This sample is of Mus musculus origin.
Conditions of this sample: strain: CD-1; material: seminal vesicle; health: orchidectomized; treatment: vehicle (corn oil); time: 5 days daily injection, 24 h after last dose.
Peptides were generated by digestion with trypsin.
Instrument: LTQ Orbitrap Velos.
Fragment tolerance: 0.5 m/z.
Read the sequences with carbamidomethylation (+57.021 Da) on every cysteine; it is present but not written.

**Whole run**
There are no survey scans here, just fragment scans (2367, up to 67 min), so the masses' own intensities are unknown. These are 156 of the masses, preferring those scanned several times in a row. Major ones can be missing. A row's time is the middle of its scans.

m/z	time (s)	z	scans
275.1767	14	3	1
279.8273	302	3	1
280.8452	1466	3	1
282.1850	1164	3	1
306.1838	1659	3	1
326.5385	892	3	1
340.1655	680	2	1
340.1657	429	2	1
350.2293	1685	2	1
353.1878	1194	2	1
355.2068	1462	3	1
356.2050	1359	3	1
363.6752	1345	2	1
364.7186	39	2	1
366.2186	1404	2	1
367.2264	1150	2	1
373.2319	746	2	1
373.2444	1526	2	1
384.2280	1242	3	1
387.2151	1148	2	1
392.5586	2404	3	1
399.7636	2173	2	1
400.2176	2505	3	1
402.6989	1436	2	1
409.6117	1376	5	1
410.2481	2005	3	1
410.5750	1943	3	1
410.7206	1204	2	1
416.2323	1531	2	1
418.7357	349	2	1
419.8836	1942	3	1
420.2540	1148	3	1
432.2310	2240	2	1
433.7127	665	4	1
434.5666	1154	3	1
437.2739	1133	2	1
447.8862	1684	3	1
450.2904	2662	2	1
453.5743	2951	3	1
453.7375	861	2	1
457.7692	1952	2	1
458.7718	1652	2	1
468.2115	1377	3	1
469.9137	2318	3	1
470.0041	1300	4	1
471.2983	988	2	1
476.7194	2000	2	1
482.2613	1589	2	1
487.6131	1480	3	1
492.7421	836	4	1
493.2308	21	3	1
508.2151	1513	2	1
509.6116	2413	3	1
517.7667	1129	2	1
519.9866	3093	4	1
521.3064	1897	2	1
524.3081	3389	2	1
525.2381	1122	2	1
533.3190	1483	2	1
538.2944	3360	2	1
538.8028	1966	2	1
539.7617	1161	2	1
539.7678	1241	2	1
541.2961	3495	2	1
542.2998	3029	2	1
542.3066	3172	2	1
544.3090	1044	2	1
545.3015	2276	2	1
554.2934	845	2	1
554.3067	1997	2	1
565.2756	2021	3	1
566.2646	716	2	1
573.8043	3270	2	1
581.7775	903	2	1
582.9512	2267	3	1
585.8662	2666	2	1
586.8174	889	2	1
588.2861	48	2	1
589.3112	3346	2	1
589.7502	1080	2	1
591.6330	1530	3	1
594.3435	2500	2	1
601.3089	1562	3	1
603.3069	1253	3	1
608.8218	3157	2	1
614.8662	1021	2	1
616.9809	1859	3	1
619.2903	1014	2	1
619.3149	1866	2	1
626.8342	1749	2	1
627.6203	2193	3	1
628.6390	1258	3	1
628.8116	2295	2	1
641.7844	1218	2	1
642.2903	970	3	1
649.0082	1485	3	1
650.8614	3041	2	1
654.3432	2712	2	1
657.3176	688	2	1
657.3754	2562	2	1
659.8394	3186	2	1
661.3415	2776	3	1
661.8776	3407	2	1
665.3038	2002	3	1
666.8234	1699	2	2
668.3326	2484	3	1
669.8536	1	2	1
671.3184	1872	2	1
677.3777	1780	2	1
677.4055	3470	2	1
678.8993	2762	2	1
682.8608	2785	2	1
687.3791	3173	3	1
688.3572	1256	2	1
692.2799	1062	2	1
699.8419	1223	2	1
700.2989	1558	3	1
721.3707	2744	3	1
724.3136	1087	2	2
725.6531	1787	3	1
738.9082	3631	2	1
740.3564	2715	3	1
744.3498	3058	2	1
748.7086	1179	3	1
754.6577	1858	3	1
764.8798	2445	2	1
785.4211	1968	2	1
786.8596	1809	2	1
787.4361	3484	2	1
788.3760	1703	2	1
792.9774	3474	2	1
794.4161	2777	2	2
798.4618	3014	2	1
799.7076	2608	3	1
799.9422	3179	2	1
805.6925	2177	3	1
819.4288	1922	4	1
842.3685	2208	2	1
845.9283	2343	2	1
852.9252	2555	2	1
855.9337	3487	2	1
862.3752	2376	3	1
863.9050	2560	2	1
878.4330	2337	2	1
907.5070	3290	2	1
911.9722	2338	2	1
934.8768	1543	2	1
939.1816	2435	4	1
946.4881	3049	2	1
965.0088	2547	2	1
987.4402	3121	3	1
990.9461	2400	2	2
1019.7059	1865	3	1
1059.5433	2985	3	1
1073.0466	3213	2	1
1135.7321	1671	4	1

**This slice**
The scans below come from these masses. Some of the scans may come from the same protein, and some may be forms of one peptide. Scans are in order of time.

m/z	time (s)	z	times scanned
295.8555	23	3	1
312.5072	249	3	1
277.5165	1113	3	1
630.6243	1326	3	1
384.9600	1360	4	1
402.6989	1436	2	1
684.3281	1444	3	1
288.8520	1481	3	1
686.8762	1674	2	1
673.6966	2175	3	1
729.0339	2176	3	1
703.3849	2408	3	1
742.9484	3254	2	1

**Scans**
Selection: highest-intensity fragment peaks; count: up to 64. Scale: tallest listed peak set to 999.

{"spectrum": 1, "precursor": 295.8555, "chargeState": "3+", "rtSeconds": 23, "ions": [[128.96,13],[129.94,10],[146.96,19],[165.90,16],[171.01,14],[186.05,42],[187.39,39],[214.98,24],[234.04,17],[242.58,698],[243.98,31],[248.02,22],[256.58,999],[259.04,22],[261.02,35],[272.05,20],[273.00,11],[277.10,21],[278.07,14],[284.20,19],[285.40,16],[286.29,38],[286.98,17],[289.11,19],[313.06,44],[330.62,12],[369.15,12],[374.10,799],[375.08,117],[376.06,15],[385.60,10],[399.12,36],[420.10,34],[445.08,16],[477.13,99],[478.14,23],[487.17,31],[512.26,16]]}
Best hit: GKNVLINK
ID confidence: 0.95
Runners-up: none
Marked peaks:
261.02: y2
374.10: y3
487.17: y4
186.05: b2
399.12: b4
256.58: b5++
313.06: b6++
375.08: y3 isotope

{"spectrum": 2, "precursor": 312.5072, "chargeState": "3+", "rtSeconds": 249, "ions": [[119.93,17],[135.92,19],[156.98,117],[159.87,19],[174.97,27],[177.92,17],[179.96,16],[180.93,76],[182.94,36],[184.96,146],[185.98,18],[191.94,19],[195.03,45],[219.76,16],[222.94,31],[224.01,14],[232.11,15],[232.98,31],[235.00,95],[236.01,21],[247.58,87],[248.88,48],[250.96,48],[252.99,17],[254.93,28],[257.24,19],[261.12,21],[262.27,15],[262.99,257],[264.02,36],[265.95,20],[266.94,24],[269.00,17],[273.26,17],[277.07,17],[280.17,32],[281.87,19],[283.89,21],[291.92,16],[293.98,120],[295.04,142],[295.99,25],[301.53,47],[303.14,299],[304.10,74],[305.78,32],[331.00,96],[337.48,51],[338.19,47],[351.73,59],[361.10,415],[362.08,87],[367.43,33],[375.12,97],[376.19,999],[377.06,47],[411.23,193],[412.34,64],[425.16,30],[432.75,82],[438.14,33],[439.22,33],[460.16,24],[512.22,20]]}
Best hit: ALQEYRR
ID confidence: 0.95
Runners-up: none
Marked peaks:
331.00: y2
247.58: y3++
376.19: y5++
432.75: y6++
184.96: b2
303.14: b5++ or y4-H2O++

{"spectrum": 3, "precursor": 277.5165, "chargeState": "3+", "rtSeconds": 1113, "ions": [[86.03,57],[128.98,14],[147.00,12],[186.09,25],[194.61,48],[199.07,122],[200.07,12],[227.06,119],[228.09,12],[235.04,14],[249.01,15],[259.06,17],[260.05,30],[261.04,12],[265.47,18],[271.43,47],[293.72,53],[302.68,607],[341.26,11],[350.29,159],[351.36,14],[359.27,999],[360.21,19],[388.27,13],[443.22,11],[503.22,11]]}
Best hit: ILTDKLK
ID confidence: 0.99
Runners-up: none
Marked peaks:
260.05: y2
194.61: y3++
302.68: y5++
359.27: y6++
227.06: b2
293.72: y5-H2O++
350.29: y6-H2O++
199.07: a2
271.43: parent-H2O+++

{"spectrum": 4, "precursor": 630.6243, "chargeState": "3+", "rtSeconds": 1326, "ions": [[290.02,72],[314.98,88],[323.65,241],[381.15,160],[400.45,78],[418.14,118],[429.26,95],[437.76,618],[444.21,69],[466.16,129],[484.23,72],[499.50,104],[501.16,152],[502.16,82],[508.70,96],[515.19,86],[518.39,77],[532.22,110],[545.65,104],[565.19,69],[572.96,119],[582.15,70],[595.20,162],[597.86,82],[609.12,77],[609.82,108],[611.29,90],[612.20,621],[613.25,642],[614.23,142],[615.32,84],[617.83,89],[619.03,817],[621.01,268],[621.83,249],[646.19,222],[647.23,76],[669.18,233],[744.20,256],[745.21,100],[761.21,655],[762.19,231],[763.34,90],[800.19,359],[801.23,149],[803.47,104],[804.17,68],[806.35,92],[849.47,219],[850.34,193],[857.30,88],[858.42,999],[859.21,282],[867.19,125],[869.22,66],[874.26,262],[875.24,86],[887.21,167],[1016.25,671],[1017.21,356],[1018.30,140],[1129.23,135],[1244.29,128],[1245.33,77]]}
Best hit: M[Oxidation]REHVMSEIDNNKDR
ID confidence: 0.60
Runners-up: MREHVM[Oxidation]SEIDNNKDR (0.35)
The peaks do not settle the modification site.
Marked peaks (best match):
290.02: y2
418.14: y3
532.22: y4
646.19: y5
323.65: y5++
761.21: y6
381.15: y6++
874.26: y7
437.76: y7++
545.65: y9++
611.29: y10++
669.18: b5
800.19: b6
400.45: b6++
887.21: b7
444.21: b7++
1016.25: b8
508.70: b8++
1129.23: b9
565.19: b9++
1244.29: b10
858.42: b14++
744.20: y6-NH3
857.30: y7-NH3
869.22: b7-H2O
849.47: b14-H2O++
647.23: y5 isotope
745.21: y6-NH3 isotope
762.19: y6 isotope
801.23: b6 isotope
875.24: y7 isotope
1017.21: b8 isotope
1245.33: b10 isotope

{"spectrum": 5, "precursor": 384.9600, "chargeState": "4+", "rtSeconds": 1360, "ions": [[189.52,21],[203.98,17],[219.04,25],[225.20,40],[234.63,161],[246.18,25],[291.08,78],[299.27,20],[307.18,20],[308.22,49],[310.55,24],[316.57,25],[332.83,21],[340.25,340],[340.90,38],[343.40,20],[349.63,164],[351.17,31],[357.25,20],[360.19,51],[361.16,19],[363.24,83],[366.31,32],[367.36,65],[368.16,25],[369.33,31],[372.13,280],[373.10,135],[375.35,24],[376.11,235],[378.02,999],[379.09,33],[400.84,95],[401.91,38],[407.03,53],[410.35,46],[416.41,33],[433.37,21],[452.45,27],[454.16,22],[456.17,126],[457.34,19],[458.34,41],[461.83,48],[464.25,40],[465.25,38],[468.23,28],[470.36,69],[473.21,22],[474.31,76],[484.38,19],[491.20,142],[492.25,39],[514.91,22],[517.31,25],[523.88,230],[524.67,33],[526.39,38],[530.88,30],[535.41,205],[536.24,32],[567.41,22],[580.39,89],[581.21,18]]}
Best hit: HKSDFGKFVLSSGK
ID confidence: 0.99
Runners-up: none
Marked peaks:
291.08: y3
378.02: y4
491.20: y5
535.41: y10++
468.23: b4
234.63: b4++
400.84: b7++
523.88: b9++
349.63: b9+++
580.39: b10++
379.09: y4 isotope
492.25: y5 isotope

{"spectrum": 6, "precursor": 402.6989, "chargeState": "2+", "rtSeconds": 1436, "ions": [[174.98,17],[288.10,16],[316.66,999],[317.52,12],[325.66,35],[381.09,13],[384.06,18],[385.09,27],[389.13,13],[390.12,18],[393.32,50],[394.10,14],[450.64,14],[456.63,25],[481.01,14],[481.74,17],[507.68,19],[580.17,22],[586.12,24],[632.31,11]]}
Best hit: none found

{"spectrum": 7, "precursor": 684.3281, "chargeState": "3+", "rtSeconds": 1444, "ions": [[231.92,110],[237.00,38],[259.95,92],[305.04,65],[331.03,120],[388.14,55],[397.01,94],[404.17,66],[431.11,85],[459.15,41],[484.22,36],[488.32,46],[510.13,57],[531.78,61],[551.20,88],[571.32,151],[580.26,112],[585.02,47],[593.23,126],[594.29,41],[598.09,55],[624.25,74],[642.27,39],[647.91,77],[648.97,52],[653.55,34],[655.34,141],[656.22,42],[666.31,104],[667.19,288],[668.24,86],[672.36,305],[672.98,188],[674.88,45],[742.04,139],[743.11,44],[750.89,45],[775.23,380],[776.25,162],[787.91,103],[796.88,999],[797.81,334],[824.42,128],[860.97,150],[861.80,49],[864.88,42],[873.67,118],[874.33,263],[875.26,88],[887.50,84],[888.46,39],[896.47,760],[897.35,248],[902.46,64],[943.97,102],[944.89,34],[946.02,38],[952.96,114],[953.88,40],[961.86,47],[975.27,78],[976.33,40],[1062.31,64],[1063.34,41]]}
Best hit: CVAKPGESCSTVSHFVGTK
ID confidence: 0.99
Runners-up: none
Marked peaks:
305.04: y3
404.17: y4
551.20: y5
775.23: y7
388.14: y7++
874.33: y8
975.27: y9
488.32: y9++
1062.31: y10
655.34: y12++
796.88: y15++
860.97: y16++
896.47: y17++
946.02: y18++
259.95: b2
331.03: b3
459.15: b4
750.89: b14++
824.42: b15++
873.67: b16++
902.46: b17++
952.96: b18++
787.91: y15-H2O++
887.50: y17-H2O++
580.26: b11-H2O++
943.97: b18-H2O++
231.92: a2
431.11: a4 or y12-H2O+++
742.04: b7 or b14-H2O++
776.25: y7 isotope
875.26: y8 isotope
976.33: y9 isotope
1063.34: y10 isotope

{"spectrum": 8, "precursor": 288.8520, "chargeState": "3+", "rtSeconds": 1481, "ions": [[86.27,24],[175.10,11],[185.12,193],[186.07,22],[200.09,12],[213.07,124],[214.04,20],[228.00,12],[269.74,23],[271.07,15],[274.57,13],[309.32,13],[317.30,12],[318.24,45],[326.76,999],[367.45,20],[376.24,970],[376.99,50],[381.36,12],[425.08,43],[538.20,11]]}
Best hit: LVNLHLR
ID confidence: 0.99
Runners-up: none
Marked peaks:
425.08: y3
269.74: y4++
326.76: y5++
376.24: y6++
213.07: b2
185.12: a2

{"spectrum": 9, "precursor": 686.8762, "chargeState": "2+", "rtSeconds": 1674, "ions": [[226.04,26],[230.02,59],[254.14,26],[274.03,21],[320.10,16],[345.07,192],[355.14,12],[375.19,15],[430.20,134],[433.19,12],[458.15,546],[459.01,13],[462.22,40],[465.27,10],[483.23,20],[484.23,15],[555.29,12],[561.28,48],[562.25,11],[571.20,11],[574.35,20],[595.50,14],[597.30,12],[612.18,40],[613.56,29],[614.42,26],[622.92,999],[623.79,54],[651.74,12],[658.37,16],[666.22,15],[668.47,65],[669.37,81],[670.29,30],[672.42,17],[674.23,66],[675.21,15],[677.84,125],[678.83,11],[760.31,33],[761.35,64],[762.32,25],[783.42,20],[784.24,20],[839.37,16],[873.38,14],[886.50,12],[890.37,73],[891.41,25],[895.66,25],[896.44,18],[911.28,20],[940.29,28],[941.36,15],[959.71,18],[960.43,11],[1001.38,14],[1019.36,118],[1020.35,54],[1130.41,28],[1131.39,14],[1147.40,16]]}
Best hit: GAPKEESIVSSLR
ID confidence: 0.99
Runners-up: none
Marked peaks:
462.22: y4
561.28: y5
674.23: y6
761.35: y7
890.37: y8
1019.36: y9
574.35: y10++
622.92: y11++
226.04: b3
612.18: b6
677.84: parent-H2O++
562.25: y5 isotope
675.21: y6 isotope
762.32: y7 isotope
891.41: y8 isotope
1020.35: y9 isotope

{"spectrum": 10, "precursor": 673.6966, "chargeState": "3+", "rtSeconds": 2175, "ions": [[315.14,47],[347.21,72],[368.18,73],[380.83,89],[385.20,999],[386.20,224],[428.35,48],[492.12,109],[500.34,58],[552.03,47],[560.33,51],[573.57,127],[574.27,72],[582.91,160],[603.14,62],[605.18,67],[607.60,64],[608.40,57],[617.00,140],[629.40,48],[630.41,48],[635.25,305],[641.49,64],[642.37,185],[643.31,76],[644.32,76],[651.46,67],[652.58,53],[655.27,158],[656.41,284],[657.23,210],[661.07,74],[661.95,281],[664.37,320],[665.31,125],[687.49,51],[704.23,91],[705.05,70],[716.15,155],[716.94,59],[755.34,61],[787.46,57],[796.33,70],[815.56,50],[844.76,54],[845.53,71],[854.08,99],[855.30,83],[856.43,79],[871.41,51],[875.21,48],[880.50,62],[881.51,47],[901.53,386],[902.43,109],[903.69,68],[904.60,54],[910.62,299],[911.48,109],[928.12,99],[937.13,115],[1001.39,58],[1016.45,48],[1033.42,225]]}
Best hit: AKLDALQDTGMN[Deamidated]HHLLLK
ID confidence: 0.90
Runners-up: none
Marked peaks:
380.83: y6++
582.91: y10++
704.23: y12++
854.08: y15++
910.62: y16++
630.41: b12++
880.50: b16++
937.13: b17++
901.53: y16-H2O++
928.12: b17-H2O++

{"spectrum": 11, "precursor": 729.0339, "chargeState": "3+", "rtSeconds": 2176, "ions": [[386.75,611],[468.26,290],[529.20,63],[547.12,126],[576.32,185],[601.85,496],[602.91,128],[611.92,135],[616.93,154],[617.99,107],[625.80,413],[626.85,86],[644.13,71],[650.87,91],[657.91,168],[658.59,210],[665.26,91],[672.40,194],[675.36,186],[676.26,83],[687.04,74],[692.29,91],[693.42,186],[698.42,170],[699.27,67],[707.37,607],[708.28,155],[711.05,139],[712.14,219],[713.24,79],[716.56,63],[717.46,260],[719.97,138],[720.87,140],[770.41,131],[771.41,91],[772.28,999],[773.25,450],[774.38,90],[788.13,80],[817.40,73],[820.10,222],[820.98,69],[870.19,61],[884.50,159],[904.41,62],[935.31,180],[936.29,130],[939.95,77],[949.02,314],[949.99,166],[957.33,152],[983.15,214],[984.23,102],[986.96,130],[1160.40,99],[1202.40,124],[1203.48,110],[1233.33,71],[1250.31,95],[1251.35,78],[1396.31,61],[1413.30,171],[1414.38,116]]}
Best hit: CQEEVSHIPAVYPGAFRPK
ID confidence: 0.99
Runners-up: none
Marked peaks:
675.36: y6
772.28: y7
386.75: y7++
935.31: y8
468.26: y8++
1202.40: y11
601.85: y11++
658.59: y12++
770.41: y14++
949.02: y17++
870.19: b7
983.15: b8
576.32: b10++
1250.31: b11
625.80: b11++
1413.30: b12
707.37: b12++
529.20: y4-H2O
939.95: y17-H2O++
1233.33: b11-NH3
547.12: y4 or b4
820.10: y15++ or b15++
884.50: y16++ or b16-H2O++
676.26: y6 isotope
773.25: y7 isotope
936.29: y8 isotope
984.23: b8 isotope
1203.48: y11 isotope
1251.35: b11 isotope
1414.38: b12 isotope

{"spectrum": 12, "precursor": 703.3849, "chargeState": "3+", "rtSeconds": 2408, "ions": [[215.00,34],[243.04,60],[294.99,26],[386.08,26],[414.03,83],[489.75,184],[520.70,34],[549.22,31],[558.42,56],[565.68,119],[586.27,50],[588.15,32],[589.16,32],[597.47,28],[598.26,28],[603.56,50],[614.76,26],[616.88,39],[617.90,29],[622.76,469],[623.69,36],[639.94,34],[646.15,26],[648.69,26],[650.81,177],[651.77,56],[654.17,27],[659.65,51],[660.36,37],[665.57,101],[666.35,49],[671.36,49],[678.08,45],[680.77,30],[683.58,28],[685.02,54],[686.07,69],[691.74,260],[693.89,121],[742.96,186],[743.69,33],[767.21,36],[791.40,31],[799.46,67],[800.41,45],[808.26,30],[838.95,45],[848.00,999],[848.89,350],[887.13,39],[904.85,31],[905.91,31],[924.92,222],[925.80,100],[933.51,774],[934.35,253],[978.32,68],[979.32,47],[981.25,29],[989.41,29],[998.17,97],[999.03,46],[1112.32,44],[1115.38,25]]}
Best hit: LEGNPIALGKHPNSFICLK
ID confidence: 0.99
Runners-up: none
Marked peaks:
767.21: y6
978.32: y8
1115.38: y9
650.81: y11++
742.96: y13++
799.46: y14++
848.00: y15++
904.85: y16++
933.51: y17++
998.17: y18++
665.57: y18+++
414.03: b4
808.26: b8
671.36: b13++
215.00: a2
489.75: y8++ or y13-H2O+++
565.68: b11++ or y15+++
622.76: y17+++ or y10++
979.32: y8 isotope

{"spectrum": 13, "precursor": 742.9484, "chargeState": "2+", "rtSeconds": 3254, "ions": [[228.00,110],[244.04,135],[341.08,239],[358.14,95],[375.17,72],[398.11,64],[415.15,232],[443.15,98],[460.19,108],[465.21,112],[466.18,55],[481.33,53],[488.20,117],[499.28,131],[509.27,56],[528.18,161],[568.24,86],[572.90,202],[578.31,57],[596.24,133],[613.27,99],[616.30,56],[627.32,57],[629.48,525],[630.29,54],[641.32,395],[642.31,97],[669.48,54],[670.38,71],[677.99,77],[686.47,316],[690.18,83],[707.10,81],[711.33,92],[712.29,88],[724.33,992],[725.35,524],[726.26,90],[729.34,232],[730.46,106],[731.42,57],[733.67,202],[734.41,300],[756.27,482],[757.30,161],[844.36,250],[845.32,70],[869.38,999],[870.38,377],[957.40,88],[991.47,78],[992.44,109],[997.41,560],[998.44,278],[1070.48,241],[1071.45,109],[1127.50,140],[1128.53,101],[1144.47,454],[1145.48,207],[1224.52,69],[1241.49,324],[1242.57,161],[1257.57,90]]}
Best hit: LNLFKLDLLGNPK
ID confidence: 0.99
Runners-up: none
Marked peaks:
244.04: y2
358.14: y3
415.15: y4
528.18: y5
641.32: y6
756.27: y7
869.38: y8
997.41: y9
499.28: y9++
1144.47: y10
572.90: y10++
1257.57: y11
629.48: y11++
686.47: y12++
228.00: b2
341.08: b3
488.20: b4
616.30: b5
729.34: b6
844.36: b7
957.40: b8
1070.48: b9
1241.49: b11
398.11: y4-NH3
711.33: b6-H2O
1224.52: b11-NH3
460.19: a4
1127.50: b10 or y10-NH3
733.67: parent-H2O++
642.31: y6 isotope
730.46: b6 isotope
757.30: y7 isotope
845.32: b7 isotope
870.38: y8 isotope
998.44: y9 isotope
1071.45: b9 isotope
1145.48: y10 isotope
1242.57: b11 isotope

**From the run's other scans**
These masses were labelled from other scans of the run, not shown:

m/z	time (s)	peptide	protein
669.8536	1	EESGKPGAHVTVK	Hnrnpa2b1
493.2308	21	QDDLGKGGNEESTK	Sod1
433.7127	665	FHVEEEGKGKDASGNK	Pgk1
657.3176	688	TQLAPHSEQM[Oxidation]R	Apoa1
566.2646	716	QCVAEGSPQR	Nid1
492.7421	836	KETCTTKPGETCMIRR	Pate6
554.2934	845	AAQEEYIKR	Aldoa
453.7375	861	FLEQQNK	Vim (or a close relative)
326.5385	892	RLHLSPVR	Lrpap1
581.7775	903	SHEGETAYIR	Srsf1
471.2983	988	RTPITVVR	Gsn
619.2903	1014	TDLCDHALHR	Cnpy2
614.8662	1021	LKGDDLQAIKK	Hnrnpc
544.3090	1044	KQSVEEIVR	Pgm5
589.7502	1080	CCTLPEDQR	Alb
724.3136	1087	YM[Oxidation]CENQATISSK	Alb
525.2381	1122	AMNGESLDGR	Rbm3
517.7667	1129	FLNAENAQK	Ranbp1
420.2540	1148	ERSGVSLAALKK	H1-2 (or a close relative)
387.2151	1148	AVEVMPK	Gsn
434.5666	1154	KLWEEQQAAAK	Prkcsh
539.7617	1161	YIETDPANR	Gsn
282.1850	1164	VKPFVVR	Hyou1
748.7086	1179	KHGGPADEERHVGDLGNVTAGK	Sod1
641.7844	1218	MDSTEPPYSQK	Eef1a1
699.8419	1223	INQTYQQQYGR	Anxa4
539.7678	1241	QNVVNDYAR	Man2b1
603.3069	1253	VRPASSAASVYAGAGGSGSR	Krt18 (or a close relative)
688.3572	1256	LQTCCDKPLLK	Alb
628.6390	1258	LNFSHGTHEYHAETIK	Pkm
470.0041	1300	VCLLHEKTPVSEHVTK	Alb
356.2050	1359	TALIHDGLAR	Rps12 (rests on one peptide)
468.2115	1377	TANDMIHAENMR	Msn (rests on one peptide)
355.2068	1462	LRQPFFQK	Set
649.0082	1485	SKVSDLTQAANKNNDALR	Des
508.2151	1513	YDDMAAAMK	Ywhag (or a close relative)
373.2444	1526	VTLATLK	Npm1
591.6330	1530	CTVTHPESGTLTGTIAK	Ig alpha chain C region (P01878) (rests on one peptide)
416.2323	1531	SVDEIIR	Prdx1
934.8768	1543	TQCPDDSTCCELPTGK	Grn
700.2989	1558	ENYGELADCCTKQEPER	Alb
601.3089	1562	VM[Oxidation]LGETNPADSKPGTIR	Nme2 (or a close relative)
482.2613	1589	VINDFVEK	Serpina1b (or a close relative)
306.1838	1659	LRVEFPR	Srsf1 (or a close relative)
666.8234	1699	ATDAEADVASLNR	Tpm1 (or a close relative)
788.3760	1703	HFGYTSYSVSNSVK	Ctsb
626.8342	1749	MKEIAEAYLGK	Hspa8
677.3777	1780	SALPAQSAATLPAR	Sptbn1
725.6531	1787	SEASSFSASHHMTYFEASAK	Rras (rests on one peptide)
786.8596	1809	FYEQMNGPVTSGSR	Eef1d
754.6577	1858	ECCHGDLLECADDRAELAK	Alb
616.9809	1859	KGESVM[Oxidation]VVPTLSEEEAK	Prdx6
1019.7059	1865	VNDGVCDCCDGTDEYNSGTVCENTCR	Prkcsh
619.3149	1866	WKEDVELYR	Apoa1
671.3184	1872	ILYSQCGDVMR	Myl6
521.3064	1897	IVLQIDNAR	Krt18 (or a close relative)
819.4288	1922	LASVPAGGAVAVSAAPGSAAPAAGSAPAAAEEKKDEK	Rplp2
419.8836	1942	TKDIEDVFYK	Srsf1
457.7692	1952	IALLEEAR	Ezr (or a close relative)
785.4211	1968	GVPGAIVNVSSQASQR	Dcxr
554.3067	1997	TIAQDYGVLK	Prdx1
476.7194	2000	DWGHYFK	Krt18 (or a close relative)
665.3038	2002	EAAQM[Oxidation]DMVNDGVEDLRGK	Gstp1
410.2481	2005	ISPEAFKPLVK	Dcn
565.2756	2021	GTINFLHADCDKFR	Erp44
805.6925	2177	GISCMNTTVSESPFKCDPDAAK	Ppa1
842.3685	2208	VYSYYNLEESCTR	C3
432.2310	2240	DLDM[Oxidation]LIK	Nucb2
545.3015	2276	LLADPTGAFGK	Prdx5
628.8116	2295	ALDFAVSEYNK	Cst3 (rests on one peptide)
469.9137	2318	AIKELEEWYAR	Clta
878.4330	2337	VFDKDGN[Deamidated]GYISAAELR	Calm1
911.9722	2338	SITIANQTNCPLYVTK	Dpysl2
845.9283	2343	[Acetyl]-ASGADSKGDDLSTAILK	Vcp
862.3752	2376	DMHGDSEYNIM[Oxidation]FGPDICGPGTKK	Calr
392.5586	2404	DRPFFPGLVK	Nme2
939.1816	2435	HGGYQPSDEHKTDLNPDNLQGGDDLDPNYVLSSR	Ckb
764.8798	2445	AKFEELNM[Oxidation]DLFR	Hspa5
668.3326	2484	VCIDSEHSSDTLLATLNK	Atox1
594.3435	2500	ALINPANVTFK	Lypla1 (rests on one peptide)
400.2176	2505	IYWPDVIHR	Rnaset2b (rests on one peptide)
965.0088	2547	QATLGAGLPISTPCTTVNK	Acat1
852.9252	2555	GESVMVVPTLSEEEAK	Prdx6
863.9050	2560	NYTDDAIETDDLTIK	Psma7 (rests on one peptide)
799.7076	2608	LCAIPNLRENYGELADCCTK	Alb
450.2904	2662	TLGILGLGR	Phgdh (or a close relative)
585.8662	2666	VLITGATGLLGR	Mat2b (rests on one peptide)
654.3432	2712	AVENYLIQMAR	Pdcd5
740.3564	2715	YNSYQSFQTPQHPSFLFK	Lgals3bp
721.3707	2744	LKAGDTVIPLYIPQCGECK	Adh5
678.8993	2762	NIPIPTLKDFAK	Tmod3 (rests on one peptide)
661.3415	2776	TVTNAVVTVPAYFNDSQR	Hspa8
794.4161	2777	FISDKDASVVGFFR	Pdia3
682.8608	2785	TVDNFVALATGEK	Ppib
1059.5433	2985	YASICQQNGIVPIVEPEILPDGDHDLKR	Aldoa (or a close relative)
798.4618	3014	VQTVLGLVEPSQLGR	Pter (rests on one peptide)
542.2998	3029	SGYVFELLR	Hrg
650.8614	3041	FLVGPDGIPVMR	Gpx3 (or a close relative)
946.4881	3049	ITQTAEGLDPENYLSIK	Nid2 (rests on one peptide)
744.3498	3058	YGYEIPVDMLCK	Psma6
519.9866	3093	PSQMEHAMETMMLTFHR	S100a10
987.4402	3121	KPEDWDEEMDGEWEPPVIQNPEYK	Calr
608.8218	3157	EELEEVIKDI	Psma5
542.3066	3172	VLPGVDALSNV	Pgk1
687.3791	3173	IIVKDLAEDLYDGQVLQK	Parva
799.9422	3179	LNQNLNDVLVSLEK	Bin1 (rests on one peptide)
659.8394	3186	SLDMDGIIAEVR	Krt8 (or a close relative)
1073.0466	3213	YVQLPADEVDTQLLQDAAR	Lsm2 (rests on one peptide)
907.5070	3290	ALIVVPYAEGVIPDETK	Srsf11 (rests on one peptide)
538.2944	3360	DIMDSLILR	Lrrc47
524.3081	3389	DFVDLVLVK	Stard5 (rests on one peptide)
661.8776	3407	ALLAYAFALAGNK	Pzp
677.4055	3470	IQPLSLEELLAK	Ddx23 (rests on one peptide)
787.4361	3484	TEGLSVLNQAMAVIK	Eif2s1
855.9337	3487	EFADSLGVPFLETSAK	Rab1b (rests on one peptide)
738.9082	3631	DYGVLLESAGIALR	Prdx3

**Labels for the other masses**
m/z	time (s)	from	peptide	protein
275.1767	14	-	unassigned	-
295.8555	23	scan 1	GKNVLINK	Calr
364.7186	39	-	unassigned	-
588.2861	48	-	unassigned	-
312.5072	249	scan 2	ALQEYRR	Clu
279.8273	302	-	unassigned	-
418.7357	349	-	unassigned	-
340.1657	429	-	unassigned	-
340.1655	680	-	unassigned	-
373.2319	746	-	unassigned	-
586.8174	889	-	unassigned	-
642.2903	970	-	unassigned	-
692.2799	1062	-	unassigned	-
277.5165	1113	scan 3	ILTDKLK	a variant or close relative of Tpm1
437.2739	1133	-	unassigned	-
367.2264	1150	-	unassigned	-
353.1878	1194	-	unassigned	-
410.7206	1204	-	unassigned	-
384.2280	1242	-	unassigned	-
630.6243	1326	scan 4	M[Oxidation]REHVMSEIDNNKDR (site uncertain)	Nucb2
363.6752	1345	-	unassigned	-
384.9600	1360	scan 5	HKSDFGKFVLSSGK	Calr
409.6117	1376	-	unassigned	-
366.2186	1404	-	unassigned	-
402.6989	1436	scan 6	unassigned	-
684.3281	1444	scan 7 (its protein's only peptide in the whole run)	CVAKPGESCSTVSHFVGTK	Pate4 (rests on one peptide)
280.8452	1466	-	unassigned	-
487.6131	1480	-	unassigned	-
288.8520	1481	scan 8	LVNLHLR	Ftl1
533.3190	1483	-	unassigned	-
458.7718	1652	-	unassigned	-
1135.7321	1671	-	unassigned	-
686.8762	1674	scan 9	GAPKEESIVSSLR	Arfgap3
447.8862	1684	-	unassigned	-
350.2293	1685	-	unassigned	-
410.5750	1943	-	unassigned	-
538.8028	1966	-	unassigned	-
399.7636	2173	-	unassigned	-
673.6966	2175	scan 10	AKLDALQDTGMN[Deamidated]HHLLLK	Nucb2
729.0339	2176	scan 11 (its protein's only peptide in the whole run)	CQEEVSHIPAVYPGAFRPK	Cd74 (rests on one peptide)
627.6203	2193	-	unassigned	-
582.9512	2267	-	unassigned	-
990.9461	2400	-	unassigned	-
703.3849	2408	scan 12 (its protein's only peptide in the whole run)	LEGNPIALGKHPNSFICLK	Ogn (rests on one peptide)
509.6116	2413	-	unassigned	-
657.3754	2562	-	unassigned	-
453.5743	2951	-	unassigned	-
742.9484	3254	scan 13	LNLFKLDLLGNPK	Ces1d
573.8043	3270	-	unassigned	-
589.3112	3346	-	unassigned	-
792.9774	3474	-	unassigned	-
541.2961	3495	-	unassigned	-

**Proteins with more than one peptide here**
- Scans 1 and 5: 2 peptides of Calreticulin (Calr, P14211). These scans cover residues 42-55 and 152-159 of its 416 residues.
- Scans 4 and 10: 2 peptides of Nucleobindin-2 (Nucb2, P81117). These scans cover residues 120-137 and 297-311 of its 420 residues.